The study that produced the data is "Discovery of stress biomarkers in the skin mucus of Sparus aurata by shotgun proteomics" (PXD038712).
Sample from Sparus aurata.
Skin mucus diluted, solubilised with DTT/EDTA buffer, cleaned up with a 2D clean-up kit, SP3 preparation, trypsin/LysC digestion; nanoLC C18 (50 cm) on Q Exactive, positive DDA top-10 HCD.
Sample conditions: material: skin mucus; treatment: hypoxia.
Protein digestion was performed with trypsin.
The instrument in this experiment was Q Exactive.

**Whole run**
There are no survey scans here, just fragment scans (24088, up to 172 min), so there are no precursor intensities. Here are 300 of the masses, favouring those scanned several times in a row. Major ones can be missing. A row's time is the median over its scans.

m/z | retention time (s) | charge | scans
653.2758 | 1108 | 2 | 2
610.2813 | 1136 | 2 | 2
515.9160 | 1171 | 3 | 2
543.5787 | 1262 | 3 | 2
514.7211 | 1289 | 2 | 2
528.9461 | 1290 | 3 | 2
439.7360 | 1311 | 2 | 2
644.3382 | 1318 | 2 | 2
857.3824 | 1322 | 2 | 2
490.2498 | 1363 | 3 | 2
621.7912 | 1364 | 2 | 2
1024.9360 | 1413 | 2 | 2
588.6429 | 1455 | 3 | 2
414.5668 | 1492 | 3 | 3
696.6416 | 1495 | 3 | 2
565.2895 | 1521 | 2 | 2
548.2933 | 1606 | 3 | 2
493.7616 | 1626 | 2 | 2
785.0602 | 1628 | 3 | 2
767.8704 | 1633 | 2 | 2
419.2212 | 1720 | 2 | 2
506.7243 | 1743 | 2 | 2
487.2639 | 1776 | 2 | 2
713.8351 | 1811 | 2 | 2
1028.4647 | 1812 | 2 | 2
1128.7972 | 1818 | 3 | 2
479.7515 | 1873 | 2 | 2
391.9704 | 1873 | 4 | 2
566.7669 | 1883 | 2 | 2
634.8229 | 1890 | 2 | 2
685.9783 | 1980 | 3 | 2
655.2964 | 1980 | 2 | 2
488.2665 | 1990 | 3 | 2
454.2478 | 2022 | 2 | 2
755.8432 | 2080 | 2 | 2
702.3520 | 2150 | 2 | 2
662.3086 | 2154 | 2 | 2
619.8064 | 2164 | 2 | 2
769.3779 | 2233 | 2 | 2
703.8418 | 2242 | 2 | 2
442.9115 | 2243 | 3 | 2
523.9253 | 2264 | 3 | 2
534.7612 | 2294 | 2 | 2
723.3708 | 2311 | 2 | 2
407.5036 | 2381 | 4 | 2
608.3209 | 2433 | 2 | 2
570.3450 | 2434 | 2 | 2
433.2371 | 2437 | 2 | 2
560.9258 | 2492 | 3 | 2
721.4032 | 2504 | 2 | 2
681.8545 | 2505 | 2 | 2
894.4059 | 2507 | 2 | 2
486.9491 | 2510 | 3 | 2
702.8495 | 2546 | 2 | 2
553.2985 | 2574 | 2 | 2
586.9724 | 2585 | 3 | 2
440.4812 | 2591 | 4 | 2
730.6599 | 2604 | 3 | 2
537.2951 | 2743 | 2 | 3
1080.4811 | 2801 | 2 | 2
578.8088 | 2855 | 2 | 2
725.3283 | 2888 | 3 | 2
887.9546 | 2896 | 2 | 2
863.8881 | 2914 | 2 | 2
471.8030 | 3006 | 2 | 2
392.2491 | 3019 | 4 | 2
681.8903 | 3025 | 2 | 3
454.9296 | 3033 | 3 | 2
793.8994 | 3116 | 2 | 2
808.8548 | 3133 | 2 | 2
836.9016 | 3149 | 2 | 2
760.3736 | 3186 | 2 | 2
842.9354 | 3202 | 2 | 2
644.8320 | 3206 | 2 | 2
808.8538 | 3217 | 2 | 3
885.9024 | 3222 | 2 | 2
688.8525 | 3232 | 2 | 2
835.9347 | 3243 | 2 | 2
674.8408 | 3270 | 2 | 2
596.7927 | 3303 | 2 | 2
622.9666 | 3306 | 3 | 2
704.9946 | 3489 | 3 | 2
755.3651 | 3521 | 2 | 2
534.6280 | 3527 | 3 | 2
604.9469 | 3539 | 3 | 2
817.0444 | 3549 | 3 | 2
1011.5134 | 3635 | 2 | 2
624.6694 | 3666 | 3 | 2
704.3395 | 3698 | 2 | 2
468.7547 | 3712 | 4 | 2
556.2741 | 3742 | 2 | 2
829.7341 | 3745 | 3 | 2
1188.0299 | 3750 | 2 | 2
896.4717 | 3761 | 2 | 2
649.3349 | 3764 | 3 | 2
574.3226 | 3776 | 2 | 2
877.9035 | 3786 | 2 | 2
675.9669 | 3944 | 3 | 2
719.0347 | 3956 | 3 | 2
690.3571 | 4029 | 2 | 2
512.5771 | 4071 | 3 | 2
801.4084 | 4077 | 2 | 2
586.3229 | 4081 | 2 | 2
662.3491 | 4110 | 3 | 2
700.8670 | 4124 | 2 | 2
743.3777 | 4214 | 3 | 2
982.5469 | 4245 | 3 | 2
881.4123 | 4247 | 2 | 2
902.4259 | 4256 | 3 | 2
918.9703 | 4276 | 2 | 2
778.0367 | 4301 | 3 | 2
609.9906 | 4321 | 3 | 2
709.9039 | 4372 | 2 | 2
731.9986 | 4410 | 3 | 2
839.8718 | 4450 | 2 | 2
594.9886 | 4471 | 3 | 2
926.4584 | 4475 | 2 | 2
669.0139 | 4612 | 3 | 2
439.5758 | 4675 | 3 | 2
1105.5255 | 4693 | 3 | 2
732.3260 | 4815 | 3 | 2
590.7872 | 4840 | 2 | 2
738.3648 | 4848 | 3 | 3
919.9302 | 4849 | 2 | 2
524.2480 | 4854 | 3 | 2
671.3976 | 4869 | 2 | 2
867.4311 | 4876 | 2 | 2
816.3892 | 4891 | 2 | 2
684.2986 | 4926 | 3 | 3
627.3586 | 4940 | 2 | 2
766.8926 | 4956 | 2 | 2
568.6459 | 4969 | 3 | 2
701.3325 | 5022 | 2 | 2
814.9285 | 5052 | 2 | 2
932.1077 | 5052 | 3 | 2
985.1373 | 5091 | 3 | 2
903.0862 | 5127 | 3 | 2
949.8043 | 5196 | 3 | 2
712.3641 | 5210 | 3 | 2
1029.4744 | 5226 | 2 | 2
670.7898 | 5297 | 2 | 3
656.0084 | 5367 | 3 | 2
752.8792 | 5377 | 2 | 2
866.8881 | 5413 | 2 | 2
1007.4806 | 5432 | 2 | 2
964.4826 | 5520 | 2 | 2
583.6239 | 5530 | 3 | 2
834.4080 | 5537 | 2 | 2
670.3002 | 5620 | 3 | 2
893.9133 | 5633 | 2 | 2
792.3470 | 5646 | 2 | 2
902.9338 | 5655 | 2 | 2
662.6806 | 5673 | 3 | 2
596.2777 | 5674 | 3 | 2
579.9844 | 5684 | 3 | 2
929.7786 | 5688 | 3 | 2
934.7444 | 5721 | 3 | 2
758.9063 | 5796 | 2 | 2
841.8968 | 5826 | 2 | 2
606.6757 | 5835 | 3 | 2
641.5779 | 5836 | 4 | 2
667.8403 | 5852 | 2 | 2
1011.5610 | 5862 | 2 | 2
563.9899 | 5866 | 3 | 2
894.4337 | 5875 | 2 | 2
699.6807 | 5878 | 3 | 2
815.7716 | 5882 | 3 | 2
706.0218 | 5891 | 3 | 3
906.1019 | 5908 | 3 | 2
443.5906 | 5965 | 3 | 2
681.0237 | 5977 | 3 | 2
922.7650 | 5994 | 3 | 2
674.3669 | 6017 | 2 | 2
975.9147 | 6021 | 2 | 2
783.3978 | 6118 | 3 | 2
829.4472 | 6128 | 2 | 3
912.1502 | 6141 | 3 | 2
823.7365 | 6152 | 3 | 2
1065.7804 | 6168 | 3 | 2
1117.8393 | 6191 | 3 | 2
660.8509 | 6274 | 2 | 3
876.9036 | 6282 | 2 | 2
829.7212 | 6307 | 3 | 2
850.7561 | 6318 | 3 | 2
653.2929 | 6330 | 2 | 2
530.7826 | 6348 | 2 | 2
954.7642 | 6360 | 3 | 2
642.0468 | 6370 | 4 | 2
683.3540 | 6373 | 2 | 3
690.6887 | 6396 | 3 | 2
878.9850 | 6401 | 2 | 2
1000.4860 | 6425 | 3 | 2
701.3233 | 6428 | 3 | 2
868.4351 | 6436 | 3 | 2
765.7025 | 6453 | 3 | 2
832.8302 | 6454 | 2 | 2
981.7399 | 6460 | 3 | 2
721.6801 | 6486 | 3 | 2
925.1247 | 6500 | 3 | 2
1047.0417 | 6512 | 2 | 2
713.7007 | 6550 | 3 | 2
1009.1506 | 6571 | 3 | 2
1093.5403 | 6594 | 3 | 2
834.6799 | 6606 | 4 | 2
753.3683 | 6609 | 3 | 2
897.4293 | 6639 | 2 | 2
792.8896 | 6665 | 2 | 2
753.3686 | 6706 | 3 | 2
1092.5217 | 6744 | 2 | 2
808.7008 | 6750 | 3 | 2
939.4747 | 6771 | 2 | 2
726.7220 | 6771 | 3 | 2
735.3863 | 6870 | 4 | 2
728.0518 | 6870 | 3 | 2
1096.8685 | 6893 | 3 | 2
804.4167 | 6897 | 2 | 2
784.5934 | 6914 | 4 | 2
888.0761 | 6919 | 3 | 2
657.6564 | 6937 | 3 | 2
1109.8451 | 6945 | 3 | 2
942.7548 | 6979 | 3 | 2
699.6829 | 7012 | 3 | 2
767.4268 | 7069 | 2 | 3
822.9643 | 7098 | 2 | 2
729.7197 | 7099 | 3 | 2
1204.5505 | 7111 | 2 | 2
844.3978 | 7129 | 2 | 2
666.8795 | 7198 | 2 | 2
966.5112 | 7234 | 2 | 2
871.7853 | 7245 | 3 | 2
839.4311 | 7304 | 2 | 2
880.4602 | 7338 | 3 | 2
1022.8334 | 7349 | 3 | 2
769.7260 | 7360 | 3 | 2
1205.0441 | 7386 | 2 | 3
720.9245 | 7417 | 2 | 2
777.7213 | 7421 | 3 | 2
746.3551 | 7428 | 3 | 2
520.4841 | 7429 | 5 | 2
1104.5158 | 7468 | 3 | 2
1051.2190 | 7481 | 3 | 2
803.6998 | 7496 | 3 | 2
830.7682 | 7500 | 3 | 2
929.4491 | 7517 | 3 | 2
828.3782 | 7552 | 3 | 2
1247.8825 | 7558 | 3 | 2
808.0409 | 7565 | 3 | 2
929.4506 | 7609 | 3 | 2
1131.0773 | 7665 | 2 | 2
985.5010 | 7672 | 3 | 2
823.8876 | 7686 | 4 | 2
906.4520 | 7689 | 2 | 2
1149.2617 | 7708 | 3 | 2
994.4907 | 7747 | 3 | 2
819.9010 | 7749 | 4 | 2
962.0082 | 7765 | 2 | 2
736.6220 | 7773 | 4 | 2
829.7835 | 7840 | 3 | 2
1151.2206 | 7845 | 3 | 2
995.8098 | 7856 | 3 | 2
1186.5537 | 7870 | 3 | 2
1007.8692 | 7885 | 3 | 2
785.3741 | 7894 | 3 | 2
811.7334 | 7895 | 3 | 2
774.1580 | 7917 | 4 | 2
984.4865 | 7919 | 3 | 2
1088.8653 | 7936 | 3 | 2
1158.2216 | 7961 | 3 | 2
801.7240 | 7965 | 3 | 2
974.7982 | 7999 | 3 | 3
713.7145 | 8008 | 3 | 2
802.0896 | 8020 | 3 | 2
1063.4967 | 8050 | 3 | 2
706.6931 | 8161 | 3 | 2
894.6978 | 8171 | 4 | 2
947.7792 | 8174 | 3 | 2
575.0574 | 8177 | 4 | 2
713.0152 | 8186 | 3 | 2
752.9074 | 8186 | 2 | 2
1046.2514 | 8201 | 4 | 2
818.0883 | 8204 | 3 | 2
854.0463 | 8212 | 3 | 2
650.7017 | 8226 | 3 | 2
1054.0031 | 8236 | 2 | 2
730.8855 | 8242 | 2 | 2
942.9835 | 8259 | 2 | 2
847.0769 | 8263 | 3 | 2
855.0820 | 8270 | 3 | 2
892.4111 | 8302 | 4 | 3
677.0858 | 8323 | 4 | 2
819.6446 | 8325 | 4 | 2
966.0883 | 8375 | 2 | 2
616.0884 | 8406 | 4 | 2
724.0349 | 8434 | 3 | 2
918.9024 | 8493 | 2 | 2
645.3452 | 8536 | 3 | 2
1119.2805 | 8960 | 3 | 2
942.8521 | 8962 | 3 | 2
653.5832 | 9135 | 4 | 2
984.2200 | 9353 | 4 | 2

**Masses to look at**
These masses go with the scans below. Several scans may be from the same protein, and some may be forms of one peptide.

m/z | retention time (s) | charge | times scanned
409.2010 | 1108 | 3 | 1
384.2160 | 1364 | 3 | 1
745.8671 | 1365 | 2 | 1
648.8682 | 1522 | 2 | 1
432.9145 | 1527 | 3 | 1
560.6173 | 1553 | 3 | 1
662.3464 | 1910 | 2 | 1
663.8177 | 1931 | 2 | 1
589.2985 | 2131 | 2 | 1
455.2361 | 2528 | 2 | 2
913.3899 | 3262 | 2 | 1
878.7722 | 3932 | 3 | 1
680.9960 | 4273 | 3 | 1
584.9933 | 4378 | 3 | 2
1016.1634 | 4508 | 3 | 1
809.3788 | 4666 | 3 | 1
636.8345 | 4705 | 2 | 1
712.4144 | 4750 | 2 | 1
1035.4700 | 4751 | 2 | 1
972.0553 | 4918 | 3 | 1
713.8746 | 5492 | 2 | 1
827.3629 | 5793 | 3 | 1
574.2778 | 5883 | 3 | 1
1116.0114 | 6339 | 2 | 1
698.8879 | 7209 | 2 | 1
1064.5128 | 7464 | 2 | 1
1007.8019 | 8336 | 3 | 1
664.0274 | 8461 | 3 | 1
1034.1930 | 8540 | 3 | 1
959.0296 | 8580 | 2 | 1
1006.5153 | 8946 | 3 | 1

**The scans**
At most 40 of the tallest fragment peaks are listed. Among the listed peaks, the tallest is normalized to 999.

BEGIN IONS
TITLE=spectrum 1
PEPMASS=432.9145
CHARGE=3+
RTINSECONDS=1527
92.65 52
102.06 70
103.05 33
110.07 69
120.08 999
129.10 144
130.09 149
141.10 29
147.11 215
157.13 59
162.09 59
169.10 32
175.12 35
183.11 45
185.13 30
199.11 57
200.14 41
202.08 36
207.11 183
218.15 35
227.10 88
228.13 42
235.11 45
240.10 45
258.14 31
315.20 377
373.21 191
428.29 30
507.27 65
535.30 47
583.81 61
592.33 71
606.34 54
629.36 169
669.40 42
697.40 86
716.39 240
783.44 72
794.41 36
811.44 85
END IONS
Match: INAAIREGVPEK
Match probability: 90%
From: IQ motif containing GTPase activating protein 1 (IQGAP1, A0A671W1W4)
Matched peaks: immonium E (102.06); y1-18 (129.10); y1-17 (130.09); y1 (147.11); a2 (200.14); b2 (228.13); y2-18 (258.14); y3 (373.21); y10(2+) (535.30); y11-17(2+) (583.81); y11(2+) (592.33)

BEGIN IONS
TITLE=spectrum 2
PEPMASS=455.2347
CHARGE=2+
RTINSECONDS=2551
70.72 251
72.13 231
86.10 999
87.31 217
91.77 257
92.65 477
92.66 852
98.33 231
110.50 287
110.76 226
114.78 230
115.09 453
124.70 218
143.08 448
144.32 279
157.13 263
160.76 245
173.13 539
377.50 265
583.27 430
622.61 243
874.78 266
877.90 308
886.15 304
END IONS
Match: AAALC[+57.0215]FTR
Match probability: 90%
From: a variant or close relative of Phospholipase A2 (LOC115582202, A0A671U6S1)
Matched peaks: immonium L/I (86.10); a2 (115.09); b2 (143.08); y4 (583.27)

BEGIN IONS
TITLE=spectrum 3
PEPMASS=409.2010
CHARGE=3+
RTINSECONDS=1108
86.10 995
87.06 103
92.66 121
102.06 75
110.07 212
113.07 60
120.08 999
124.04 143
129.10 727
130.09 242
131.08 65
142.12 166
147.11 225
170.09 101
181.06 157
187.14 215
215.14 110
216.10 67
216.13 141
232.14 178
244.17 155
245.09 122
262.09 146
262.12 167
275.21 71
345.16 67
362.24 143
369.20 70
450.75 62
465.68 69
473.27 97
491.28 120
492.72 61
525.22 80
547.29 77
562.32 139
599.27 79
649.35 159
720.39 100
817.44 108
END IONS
Match: FNM[+15.9949]PASAESKK
Match probability: 99%
From: SAP domain containing ribonucleoprotein (sarnp, A0A671UZE3)
Matched peaks: immonium N (87.06); immonium E (102.06); immonium F (120.08); y1-18 (129.10); y1-17 (130.09); y1 (147.11); b2-17 (245.09); b2 (262.12); y2 (275.21); b3-64 (345.16); y3 (362.24); y4-18 (473.27); y4 (491.28); y5 (562.32); y6 (649.35); y7 (720.39); y8 (817.44)

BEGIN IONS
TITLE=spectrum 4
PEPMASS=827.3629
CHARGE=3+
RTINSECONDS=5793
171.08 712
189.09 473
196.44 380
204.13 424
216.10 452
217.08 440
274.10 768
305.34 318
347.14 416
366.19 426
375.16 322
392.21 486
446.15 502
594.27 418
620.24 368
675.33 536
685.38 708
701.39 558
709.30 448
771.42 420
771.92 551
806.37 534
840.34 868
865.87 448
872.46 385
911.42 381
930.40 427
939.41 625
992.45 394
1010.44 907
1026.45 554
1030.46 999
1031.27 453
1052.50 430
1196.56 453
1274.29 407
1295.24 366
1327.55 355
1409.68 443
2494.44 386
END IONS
Match: TDGFSIESC[+57.0215]RSMVAVMDSDSTGK
Match probability: 99%
From: Calpain small 1a (capns1a, U5YQT2)
Matched peaks: a2 (189.09); y2 (204.13); b2 (217.08); b3 (274.10); y4 (392.21); y6 (594.27); y7 (709.30); y8 (840.34); y16(2+) (865.87); y17(2+) (930.40); y9 (939.41); y10 (1010.44); y19(2+) (1030.46)

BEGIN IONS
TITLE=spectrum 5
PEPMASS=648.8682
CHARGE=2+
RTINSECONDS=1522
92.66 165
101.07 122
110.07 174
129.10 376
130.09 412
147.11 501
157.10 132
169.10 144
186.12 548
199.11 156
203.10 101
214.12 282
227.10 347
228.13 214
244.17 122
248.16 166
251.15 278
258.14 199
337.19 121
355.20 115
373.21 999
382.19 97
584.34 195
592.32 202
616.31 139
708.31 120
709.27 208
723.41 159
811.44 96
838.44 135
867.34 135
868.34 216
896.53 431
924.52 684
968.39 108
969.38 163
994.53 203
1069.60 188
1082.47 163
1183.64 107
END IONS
Same neutral mass as scan 1, in a different charge state and at about the same time. The peaks in common include that scan's b2, y1, y3 and y11(2+).
Match: INAAIREGVPEK
Match probability: 90%
From: IQ motif containing GTPase activating protein 1 (IQGAP1, A0A671W1W4)
Matched peaks: y1-18 (129.10); y1-17 (130.09); y1 (147.11); b2 (228.13); y2-18 (258.14); y3-18 (355.20); y3 (373.21); y11(2+) (592.32); a9 (896.53); b9 (924.52); y10 (1069.60); y11 (1183.64)

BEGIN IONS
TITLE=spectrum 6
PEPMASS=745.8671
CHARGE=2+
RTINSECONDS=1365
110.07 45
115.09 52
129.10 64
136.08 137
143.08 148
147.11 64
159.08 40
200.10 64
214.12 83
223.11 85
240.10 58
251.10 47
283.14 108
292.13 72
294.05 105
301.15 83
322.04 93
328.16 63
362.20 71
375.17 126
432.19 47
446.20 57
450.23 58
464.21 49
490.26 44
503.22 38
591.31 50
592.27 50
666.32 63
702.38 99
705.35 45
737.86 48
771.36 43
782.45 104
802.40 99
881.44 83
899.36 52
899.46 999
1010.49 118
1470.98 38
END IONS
Match: AAASYQPPNTGAGASK
Match probability: 99%
From: SH3 domain-containing YSC84-like protein 1 (sh3yl1, A0A671UBM9)
Matched peaks: a2 (115.09); y1-18 (129.10); immonium Y (136.08); b2 (143.08); y1 (147.11); int. AS (159.08); int. AGA (200.10); b3 (214.12); int. SY-28 (223.11); int. SY (251.10); b4-18 (283.14); int. YQ (292.13); b4 (301.15); y4 (362.20); b5-18 (446.20); y10(2+) (450.23); b5 (464.21); y6 (490.26); y7 (591.31); b6 (592.27); y8 (705.35); y9 (802.40); y10-18 (881.44); y10 (899.46); y11-17 (1010.49)

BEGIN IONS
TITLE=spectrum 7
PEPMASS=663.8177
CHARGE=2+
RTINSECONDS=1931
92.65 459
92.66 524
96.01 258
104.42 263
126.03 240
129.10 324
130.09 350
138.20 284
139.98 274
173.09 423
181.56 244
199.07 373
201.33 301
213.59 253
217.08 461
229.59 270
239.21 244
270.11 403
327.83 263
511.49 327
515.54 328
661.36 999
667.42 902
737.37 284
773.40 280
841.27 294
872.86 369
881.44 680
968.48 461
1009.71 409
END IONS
Match: DTAASGYGTQSIR
Match probability: 90%
From: Nitric oxide synthase-interacting protein (NOSIP, A0A671V9V5)
Matched peaks: b2-18 (199.07); b2 (217.08); b3-18 (270.11); y6 (661.36); y8 (881.44); y9 (968.48)

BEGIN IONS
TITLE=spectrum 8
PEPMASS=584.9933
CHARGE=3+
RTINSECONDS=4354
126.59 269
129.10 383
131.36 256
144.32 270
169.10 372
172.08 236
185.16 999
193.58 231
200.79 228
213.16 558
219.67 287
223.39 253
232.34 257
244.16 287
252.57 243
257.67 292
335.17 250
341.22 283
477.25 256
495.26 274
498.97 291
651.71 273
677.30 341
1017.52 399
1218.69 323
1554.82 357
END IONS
Match: KASLHEAVIPKDYGPK
Match probability: 45%
From: Ubiquitin carboxyl-terminal hydrolase (USP30, A0A671XCK6), if the peptide is right
Matched peaks: y1-18 (129.10); y2 (244.16)

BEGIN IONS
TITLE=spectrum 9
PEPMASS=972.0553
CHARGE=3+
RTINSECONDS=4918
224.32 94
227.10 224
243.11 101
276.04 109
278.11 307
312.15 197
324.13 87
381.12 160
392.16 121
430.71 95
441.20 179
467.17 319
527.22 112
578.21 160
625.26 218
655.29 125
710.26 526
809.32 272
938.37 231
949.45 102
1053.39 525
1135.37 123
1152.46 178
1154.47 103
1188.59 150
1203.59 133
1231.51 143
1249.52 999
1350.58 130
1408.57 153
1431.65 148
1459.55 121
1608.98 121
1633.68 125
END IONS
Match: YNNYGC[+57.0215]YC[+57.0215]GLGGQGTPVDEVDQC[+57.0215]C[+57.0215]K
Match probability: 90%
From: a variant or close relative of Phospholipase A2 (LOC115582202, A0A671U6S1)
Matched peaks: int. GGQ (243.11); b2 (278.11); int. PVD (312.15); int. YGC[+57.0215] (381.12); b3 (392.16); int. PVDE (441.20); y3 (467.17); y4-17 (578.21); y10(2+) (625.26); int. PVDEVD (655.29); y5 (710.26); y6 (809.32); y7 (938.37); y8 (1053.39); y9 (1152.46); y10-18 (1231.51); y10 (1249.52)

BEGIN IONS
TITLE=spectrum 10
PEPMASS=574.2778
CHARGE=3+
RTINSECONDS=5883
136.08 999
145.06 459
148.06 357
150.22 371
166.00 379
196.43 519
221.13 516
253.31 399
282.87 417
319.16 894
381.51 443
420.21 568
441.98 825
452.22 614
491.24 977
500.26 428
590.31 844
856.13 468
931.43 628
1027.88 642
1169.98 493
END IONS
Match: GDYYRYLAEVATGDK
Match probability: 90%
From: Tyrosine 3-monooxygenase/tryptophan 5-monooxygenase activation protein, beta polypeptide like (LOC115567184, A0A671V5M6)
Matched peaks: immonium Y (136.08); a2 (145.06); y3 (319.16); y4 (420.21); y5 (491.24); y6 (590.31); b7 (931.43)

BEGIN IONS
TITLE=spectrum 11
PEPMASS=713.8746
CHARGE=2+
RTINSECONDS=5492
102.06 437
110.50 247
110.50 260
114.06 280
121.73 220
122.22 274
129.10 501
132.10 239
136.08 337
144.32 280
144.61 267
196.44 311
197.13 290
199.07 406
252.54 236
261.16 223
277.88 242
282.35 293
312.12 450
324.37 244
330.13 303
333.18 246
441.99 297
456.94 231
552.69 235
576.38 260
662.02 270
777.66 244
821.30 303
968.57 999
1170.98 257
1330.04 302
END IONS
Match: [+42.0106]-AESEPVLVQVGEK
Match probability: 90%
From: Pseudouridylate synthase 7 homolog (PUS7, A0A671YT09)
Matched peaks: immonium E (102.06); b1 (114.06); y1-18 (129.10); b3-18 (312.12); b3 (330.13); y3 (333.18); y9 (968.57)

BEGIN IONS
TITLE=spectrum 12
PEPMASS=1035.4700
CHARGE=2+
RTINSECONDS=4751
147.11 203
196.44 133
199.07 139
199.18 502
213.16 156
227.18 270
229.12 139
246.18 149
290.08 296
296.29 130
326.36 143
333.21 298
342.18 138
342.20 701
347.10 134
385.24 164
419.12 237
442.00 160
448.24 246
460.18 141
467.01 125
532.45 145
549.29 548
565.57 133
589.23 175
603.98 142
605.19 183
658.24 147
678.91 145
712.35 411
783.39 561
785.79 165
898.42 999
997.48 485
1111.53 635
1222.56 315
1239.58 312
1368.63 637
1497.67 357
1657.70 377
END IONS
Match: LLDAC[+57.0215]EEQNVDAYTDSVK
Match probability: 99%
From: N-ethylmaleimide-sensitive factor attachment protein, alpha b (NAPA, A0A671XP81)
Matched peaks: y1 (147.11); a2 (199.18); b2 (227.18); int. LD (229.12); y2 (246.18); int. C[+57.0215]E (290.08); y3 (333.21); b3 (342.20); int. DAC[+57.0215] (347.10); int. C[+57.0215]EE (419.12); y4 (448.24); int. LDAC[+57.0215] (460.18); y5 (549.29); y6 (712.35); y7 (783.39); y8 (898.42); y9 (997.48); y10 (1111.53); y11-17 (1222.56); y11 (1239.58); y12 (1368.63); y13 (1497.67); y14 (1657.70)

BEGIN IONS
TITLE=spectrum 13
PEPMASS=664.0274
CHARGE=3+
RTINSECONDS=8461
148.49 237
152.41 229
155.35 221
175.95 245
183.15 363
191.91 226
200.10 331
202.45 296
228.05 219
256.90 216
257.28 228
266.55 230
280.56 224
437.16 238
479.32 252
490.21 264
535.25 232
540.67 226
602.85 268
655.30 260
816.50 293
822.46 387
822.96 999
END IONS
Match: AAGFPLNDQLFQMIIRR
Match probability: 90%
From: Calpain small 1a (capns1a, U5YQT2)
Matched peaks: b3 (200.10); y9(2+) (602.85); y6 (816.50); y13(2+) (822.46)

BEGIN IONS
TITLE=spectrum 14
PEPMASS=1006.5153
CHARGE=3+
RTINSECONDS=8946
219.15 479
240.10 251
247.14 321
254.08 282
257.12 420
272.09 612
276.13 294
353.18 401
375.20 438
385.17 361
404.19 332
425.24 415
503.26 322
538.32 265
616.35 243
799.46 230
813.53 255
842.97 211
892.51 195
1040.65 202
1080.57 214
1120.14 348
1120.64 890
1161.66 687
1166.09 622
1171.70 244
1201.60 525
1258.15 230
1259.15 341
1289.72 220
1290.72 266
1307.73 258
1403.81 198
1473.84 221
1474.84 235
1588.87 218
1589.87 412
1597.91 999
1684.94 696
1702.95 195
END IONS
Match: VFQQLAGDDMEVSPSELMNILNRIIGK
Match probability: 90%
From: Calpain small 1a (capns1a, U5YQT2)
Matched peaks: a2 (219.15); b2 (247.14); int. QQ (257.12); int. FQ (276.13); b3 (375.20); int. FQQ (404.19); b4 (503.26); b5 (616.35); y14(2+) (799.46); y7 (813.53); y15(2+) (842.97); y16(2+) (892.51); y9 (1040.65); y21(2+) (1166.09); y10 (1171.70); y22(2+) (1201.60); y23(2+) (1258.15); y14 (1597.91); y15 (1684.94)

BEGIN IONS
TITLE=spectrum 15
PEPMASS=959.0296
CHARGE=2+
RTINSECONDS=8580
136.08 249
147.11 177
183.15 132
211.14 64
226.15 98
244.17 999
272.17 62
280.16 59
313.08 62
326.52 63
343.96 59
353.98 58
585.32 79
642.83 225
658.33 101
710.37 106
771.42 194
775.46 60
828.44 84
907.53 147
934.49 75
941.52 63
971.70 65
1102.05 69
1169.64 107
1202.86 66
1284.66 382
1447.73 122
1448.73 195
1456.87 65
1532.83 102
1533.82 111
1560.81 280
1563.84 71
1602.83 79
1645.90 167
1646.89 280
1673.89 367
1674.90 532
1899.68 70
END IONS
Match: IC[+57.0215]REVLGLLDDYLIPK
Match probability: 99%
From: Tyrosine 3-monooxygenase/tryptophan 5-monooxygenase activation protein, beta polypeptide like (LOC115567184, A0A671V5M6)
Matched peaks: immonium Y (136.08); y1 (147.11); int. IP-28 (183.15); int. IP (211.14); y2-18 (226.15); y2 (244.17); b10(2+) (585.32); b11(2+) (642.83); b5 (658.33); b6 (771.42); b7 (828.44); b8 (941.52); b10 (1169.64); b11 (1284.66); b12 (1447.73); b12+i (1448.73); b13 (1560.81); a14 (1645.90); a14+i (1646.89); b14 (1673.89); b14+i (1674.90)

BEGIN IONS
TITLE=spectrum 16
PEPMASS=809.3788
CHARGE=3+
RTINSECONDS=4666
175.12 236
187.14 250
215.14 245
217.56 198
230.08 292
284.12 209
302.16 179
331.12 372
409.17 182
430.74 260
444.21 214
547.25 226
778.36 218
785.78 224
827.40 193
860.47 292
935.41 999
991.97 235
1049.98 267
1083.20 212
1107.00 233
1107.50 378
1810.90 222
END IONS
Match: ITDNIGC[+57.0215]VMSGMTADSRSQVQR
Match probability: 60%
From: Proteasome subunit alpha type (LOC115573545, A0A671VIW7), if the peptide is right
Matched peaks: y1 (175.12); a2 (187.14); b2 (215.14); int. DN (230.08); int. TDN (331.12); y7(2+) (430.74); b4 (444.21); y7 (860.47); y17(2+) (935.41); y18(2+) (991.97)

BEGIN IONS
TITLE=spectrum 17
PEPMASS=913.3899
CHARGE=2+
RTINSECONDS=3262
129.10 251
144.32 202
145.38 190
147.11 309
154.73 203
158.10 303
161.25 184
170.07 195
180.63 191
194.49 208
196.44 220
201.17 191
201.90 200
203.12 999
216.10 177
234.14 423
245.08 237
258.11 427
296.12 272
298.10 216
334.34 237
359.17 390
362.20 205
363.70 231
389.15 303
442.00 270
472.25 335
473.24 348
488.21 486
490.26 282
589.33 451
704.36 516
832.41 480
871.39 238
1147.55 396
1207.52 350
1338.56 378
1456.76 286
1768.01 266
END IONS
Match: MVQEMDEMQDVQQSK
Match probability: 99%
From: VPS37B subunit of ESCRT-I b (VPS37B, A0A671W6T6)
Matched peaks: y1-18 (129.10); y1 (147.11); a2 (203.12); int. QS (216.10); y2 (234.14); int. DE (245.08); int. QE (258.11); b3 (359.17); y3 (362.20); int. QEM (389.15); y4-18 (472.25); y4-17 (473.24); b4 (488.21); y4 (490.26); y5 (589.33); y6 (704.36); y7 (832.41); y10 (1207.52); y11 (1338.56)

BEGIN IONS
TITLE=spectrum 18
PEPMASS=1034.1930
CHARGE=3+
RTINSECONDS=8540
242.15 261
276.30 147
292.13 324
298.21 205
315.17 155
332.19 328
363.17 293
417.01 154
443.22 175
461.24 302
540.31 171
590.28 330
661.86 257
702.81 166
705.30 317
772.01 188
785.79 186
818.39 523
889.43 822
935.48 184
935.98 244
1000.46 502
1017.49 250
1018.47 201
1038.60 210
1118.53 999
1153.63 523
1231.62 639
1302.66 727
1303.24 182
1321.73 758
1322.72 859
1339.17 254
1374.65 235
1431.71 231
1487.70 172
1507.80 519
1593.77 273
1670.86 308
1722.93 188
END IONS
Match: AILQNIQTRDPAWYQALTQALDEEQGK
Match probability: 99%
From: Importin 7 (IPO7, A0A671WA35)
Matched peaks: int. LQ (242.15); int. YQ (292.13); b3 (298.21); y3-17 (315.17); y3 (332.19); int. YQA (363.17); y4-18 (443.22); y4 (461.24); b5 (540.31); y5 (590.28); y6 (705.30); y7 (818.39); y8 (889.43); b16(2+) (935.48); b16(2+)+i (935.98); y9-17 (1000.46); y9 (1017.49); b9 (1038.60); y10 (1118.53); b10 (1153.63); y11 (1231.62); y12 (1302.66); b12 (1321.73); b12+i (1322.72); b13 (1507.80); y14 (1593.77); b14 (1670.86)

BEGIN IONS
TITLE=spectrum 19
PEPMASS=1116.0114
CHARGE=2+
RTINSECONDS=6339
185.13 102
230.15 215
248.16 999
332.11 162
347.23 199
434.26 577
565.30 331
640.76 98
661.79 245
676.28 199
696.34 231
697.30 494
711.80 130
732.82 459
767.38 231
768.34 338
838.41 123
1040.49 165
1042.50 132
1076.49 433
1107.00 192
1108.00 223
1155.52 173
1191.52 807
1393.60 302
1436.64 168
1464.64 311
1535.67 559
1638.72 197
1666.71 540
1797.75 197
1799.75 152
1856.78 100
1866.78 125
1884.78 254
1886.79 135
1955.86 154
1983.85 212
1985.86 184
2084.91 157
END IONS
Match: LAEQAERYDDMAAAMMSVTK
Match probability: 99%
From: Tyrosine 3-monooxygenase/tryptophan 5-monooxygenase activation protein, beta polypeptide like (LOC115567184, A0A671V5M6)
Matched peaks: b2 (185.13); y2-18 (230.15); y2 (248.16); y3 (347.23); y4 (434.26); y5 (565.30); b11(2+) (661.79); y6 (696.34); b12(2+) (697.30); b13(2+) (732.82); y7 (767.38); b14(2+) (768.34); y8 (838.41); y10 (1040.49); b9 (1076.49); precursor-18(2+) (1107.00); y11 (1155.52); b10 (1191.52); b12 (1393.60); a13 (1436.64); b13 (1464.64); b14 (1535.67); a15 (1638.72); b15 (1666.71); b16 (1797.75); a17 (1856.78); b17-18 (1866.78); b17 (1884.78); a18 (1955.86); b18 (1983.85); b19 (2084.91)

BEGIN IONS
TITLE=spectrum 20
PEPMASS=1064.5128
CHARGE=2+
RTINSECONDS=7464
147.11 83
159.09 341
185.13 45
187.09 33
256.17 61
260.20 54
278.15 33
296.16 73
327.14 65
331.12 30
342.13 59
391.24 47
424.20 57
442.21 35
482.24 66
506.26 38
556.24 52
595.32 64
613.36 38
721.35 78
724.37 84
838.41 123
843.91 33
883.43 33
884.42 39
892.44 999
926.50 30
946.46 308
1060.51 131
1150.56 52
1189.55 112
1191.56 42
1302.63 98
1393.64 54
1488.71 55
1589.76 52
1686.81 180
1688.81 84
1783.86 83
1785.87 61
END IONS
Match: none found

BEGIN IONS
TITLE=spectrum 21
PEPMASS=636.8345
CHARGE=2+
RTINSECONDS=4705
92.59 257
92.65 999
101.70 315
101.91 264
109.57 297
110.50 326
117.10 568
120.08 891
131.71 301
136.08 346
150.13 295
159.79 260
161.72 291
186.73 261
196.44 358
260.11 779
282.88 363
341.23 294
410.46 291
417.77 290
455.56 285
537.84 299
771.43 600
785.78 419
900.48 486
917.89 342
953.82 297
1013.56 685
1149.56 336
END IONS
Match: VC[+57.0215]LESAVELPR
Match probability: 90%
From: BRCA1/BRCA2-containing complex subunit 3 (BRCC3, A0A671VMT1)
Matched peaks: b2 (260.11); y7 (771.43); y8 (900.48); y9 (1013.56)

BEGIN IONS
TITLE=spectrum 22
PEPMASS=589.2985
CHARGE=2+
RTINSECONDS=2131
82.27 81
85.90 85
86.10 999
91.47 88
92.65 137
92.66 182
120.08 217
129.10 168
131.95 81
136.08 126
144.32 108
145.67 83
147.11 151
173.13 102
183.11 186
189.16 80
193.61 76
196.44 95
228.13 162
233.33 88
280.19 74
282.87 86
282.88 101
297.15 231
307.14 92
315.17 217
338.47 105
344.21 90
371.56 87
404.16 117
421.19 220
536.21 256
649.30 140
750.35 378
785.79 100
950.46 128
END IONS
Match: INSITIDNC[+57.0215]K
Match probability: 99%
From: Adenylyl cyclase-associated protein (CAP1, A0A671U7N5)
Matched peaks: immonium L/I (86.10); y1-18 (129.10); y1 (147.11); b2 (228.13); b3-18 (297.15); y2 (307.14); b3 (315.17); y3-17 (404.16); y3 (421.19); y4 (536.21); y5 (649.30); y6 (750.35); y8 (950.46)

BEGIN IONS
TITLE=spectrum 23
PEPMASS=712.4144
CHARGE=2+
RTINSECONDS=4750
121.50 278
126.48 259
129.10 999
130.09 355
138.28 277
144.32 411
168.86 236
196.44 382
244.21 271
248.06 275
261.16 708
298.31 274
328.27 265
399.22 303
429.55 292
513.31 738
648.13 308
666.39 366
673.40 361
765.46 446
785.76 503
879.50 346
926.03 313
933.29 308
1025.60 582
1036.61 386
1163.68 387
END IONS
Match: IGIDPRLEGIVNK
Match probability: 90%
From: 26S proteasome non-ATPase regulatory subunit 1 (PSMD1, A0A671Z486)
Matched peaks: y1-18 (129.10); y1-17 (130.09); y2 (261.16); b4 (399.22); y9(2+) (513.31); int. PRLEGI (666.39); b7 (765.46); y9 (1025.60); b11 (1163.68)

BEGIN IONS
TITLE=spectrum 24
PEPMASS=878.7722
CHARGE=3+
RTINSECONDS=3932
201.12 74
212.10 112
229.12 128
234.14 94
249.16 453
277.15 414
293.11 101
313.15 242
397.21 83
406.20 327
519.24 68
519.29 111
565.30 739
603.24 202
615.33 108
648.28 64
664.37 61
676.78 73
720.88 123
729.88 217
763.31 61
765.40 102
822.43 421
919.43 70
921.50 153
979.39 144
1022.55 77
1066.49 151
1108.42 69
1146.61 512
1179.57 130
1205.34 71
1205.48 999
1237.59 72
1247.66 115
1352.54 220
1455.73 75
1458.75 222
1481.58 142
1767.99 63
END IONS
Match: GRTSAGSQSSFLGSSTTTVGTVPAYSK
Match probability: 90%
From: Desmoglein-2-like (LOC115592030, A0A671UTH7)
Matched peaks: y2 (234.14); y3 (397.21); y5 (565.30); y6 (664.37); y8 (822.43); b10 (919.43); y9 (921.50); y10 (1022.55); b11 (1066.49); b12 (1179.57); y15 (1455.73)

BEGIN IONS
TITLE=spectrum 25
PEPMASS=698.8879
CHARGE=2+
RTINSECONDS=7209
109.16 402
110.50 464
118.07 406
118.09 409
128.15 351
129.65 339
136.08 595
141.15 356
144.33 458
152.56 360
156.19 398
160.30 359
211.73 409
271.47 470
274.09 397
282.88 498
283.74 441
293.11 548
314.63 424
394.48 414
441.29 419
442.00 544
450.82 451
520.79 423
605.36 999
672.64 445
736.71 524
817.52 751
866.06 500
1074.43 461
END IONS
Match: EYTSVVLPFITK
Match probability: 90%
From: N-lysine methyltransferase SETD6 (SETD6, A0A671VJ88)
Matched peaks: immonium Y (136.08); b2 (293.11); y5 (605.36); y7 (817.52)

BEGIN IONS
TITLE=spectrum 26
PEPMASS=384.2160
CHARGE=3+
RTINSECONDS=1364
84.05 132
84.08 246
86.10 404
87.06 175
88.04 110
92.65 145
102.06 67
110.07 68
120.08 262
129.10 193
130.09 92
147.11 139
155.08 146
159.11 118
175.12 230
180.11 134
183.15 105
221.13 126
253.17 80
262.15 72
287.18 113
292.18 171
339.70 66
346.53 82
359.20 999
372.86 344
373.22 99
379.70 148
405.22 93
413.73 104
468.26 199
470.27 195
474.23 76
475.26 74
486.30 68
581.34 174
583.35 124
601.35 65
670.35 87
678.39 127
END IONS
Match: NPLRPVDPSR
Match probability: 99%
From: Eukaryotic translation initiation factor 4 gamma, 1a (EIF4G1, A0A671UT41)
Matched peaks: immonium L/I (86.10); a1 (87.06); immonium D (88.04); y1 (175.12); y3(2+) (180.11); y2 (262.15); y3 (359.20); y7(2+) (413.73); int. RPVD (468.26); y8(2+) (470.27); y4 (474.23); y6 (670.35); int. PLRPVD (678.39)

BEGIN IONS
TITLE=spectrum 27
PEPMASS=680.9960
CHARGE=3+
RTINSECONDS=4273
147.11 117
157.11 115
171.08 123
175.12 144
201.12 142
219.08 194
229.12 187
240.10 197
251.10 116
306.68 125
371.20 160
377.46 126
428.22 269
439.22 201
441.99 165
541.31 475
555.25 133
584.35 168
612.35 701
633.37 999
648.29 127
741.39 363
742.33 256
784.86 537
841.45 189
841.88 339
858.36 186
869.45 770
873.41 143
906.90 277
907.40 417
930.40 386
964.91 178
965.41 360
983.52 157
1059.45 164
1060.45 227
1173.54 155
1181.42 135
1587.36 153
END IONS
Match: RAAEIAEQLESTTSDYEK
Match probability: 99%
From: 60 kDa heat shock protein, mitochondrial (HSPD1, A0A671YK64)
Matched peaks: y1 (147.11); b6(2+) (306.68); b7(2+) (371.20); b4 (428.22); y3 (439.22); b5 (541.31); a6 (584.35); b6 (612.35); b7 (741.39); y6 (742.33); a8 (841.45); b8 (869.45); y8 (930.40); y9 (1059.45)

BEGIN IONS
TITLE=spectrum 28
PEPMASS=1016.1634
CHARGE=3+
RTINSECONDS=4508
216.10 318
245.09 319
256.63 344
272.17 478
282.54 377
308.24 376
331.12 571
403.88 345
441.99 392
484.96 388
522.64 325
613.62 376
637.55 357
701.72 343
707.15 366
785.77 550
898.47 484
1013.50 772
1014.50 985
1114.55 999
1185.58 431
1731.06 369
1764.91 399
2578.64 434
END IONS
Match: SQDVSVAARPSPSSYLSEATN[+0.9840]GSSPVAQPR
Match probability: 60%
From: VPS37B subunit of ESCRT-I b (VPS37B, A0A671W6T6), if the peptide is right
Matched peaks: b2 (216.10); y2 (272.17); b3 (331.12); y9 (898.47); y10 (1013.50); y10+i (1014.50); y11 (1114.55); y12 (1185.58)

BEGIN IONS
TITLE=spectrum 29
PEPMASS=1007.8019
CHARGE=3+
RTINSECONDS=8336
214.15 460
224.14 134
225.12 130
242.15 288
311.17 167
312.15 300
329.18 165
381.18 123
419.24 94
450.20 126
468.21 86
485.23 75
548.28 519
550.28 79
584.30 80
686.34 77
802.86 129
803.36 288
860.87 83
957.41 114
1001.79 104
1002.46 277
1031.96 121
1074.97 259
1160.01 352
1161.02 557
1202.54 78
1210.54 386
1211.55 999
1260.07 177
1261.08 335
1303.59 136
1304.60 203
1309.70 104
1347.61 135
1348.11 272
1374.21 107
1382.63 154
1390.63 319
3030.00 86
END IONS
Match: QLSSSVTGLSNVEDEYAQRYMDELMR
Match probability: 90%
From: IQ motif containing GTPase activating protein 1 (IQGAP1, A0A671W1W4)
Matched peaks: a2 (214.15); b2-18 (224.14); b2-17 (225.12); b2 (242.15); b3-18 (311.17); b3-17 (312.15); b3 (329.18); y3 (419.24); b5-18 (485.23); y4 (548.28); b6-18 (584.30); b7-17 (686.34); y12(2+) (802.86); y7 (957.41); precursor-18(3+) (1001.79); y17(2+) (1074.97); y19(2+) (1160.01); y20(2+) (1210.54); y21(2+) (1260.07); y22(2+) (1303.59); y24(2+) (1390.63)

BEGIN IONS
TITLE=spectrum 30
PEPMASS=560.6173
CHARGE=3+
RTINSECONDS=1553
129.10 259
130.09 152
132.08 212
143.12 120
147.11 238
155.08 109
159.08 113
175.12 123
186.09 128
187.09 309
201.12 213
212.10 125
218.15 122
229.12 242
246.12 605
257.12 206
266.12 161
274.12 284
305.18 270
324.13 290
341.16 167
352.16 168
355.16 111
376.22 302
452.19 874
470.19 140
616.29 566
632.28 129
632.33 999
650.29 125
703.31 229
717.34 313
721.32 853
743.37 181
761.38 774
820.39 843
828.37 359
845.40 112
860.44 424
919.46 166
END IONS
Match: DAHQPTAVVEAGQASAK
Match probability: 90%
Matched peaks: y1-18 (129.10); y1-17 (130.09); y1 (147.11); a2 (159.08); int. GQ (186.09); y2-17 (201.12); y2 (218.15); int. VE (229.12); int. AGQ (257.12); int. HQ (266.12); y3 (305.18); b3 (324.13); b7-18(2+) (352.16); y4 (376.22); b4 (452.19); b6-18 (632.28); y7 (632.33); b6 (650.29); b7-18 (703.31); b7 (721.32); y8-18 (743.37); y8 (761.38); b8 (820.39); y9 (860.44); b9 (919.46)

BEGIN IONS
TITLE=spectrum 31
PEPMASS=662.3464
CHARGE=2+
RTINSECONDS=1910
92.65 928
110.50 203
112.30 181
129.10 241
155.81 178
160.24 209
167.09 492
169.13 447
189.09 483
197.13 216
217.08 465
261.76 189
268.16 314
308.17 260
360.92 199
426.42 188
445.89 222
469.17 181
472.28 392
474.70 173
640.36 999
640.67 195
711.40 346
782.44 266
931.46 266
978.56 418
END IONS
Match: SEEPVAAPAPVEK
Match probability: 99%
From: Eukaryotic translation initiation factor 4 gamma, 1a (EIF4G1, A0A671UT41)
Matched peaks: y1-18 (129.10); int. PV-28 (169.13); a2 (189.09); int. PV (197.13); b2 (217.08); int. PVA (268.16); y4 (472.28); y6 (640.36); y7 (711.40); y8 (782.44); b10-18 (931.46); y10 (978.56)

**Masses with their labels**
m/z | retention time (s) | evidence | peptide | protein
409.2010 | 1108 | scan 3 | FNM[+15.9949]PASAESKK | sarnp
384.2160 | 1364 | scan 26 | NPLRPVDPSR | EIF4G1
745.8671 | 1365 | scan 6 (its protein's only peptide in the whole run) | AAASYQPPNTGAGASK | sh3yl1 (rests on one peptide)
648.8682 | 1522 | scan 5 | INAAIREGVPEK | IQGAP1
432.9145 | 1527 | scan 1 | INAAIREGVPEK | IQGAP1
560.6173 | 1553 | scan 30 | DAHQPTAVVEAGQASAK | -
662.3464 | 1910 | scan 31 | SEEPVAAPAPVEK | EIF4G1
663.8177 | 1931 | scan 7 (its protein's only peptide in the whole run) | DTAASGYGTQSIR | NOSIP (rests on one peptide)
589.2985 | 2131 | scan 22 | INSITIDNC[+57.0215]K | CAP1
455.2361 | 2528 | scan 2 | AAALC[+57.0215]FTR | a variant or close relative of Phospholipase A2 (A0A671U6S1)
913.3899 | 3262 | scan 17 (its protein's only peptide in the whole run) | MVQEMDEMQDVQQSK | VPS37B (rests on one peptide)
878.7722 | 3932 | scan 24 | GRTSAGSQSSFLGSSTTTVGTVPAYSK | Desmoglein-2-like (A0A671UTH7)
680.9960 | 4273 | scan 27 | RAAEIAEQLESTTSDYEK | HSPD1
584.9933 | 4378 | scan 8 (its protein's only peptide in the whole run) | KASLHEAVIPKDYGPK (only a guess) | USP30, if the peptide is right (rests on one peptide)
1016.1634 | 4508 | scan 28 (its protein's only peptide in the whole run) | SQDVSVAARPSPSSYLSEATN[+0.9840]GSSPVAQPR (uncertain) | VPS37B, if the peptide is right (rests on one peptide)
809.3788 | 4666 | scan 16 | ITDNIGC[+57.0215]VMSGMTADSRSQVQR (uncertain) | Proteasome subunit alpha type (A0A671VIW7), if the peptide is right
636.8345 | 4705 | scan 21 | VC[+57.0215]LESAVELPR | BRCC3
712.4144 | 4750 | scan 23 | IGIDPRLEGIVNK | PSMD1
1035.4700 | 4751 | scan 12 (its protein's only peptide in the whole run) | LLDAC[+57.0215]EEQNVDAYTDSVK | NAPA (rests on one peptide)
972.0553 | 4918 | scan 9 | YNNYGC[+57.0215]YC[+57.0215]GLGGQGTPVDEVDQC[+57.0215]C[+57.0215]K | a variant or close relative of Phospholipase A2 (A0A671U6S1)
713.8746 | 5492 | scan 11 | [+42.0106]-AESEPVLVQVGEK | PUS7
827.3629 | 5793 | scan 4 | TDGFSIESC[+57.0215]RSMVAVMDSDSTGK | capns1a
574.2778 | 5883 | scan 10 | GDYYRYLAEVATGDK | Tyrosine 3-monooxygenase/tryptophan 5-monooxygenase activation protein, beta polypeptide like (A0A671V5M6)
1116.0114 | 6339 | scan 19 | LAEQAERYDDMAAAMMSVTK | Tyrosine 3-monooxygenase/tryptophan 5-monooxygenase activation protein, beta polypeptide like (A0A671V5M6)
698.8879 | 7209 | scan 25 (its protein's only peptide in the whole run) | EYTSVVLPFITK | SETD6 (rests on one peptide)
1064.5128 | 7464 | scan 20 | no label | -
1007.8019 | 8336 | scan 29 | QLSSSVTGLSNVEDEYAQRYMDELMR | IQGAP1
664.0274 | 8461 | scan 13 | AAGFPLNDQLFQMIIRR | capns1a
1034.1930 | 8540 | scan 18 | AILQNIQTRDPAWYQALTQALDEEQGK | IPO7
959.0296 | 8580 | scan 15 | IC[+57.0215]REVLGLLDDYLIPK | Tyrosine 3-monooxygenase/tryptophan 5-monooxygenase activation protein, beta polypeptide like (A0A671V5M6)
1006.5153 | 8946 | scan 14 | VFQQLAGDDMEVSPSELMNILNRIIGK | capns1a

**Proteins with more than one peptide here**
- Scans 1, 5 and 29: 2 peptides of IQ motif containing GTPase activating protein 1 (IQGAP1, A0A671W1W4). These scans cover residues 392-403 and 475-500 of its 1653 residues.
- Scans 2 and 9: 2 peptides of Phospholipase A2 (LOC115582202, A0A671U6S1) or of its close relatives.
- Scans 4, 13 and 14: 3 peptides of Calpain small 1a (capns1a, U5YQT2). These scans cover residues 52-78, 84-106 and 148-164 of its 216 residues.
- Scans 10, 15 and 19: 3 peptides of Tyrosine 3-monooxygenase/tryptophan 5-monooxygenase activation protein, beta polypeptide like (LOC115567184, A0A671V5M6). These scans cover residues 15-34, 97-112 and 127-141 of its 248 residues.
- Scans 26 and 31: 2 peptides of Eukaryotic translation initiation factor 4 gamma, 1a (EIF4G1, A0A671UT41). These scans cover residues 420-432 and 785-794 of its 1791 residues.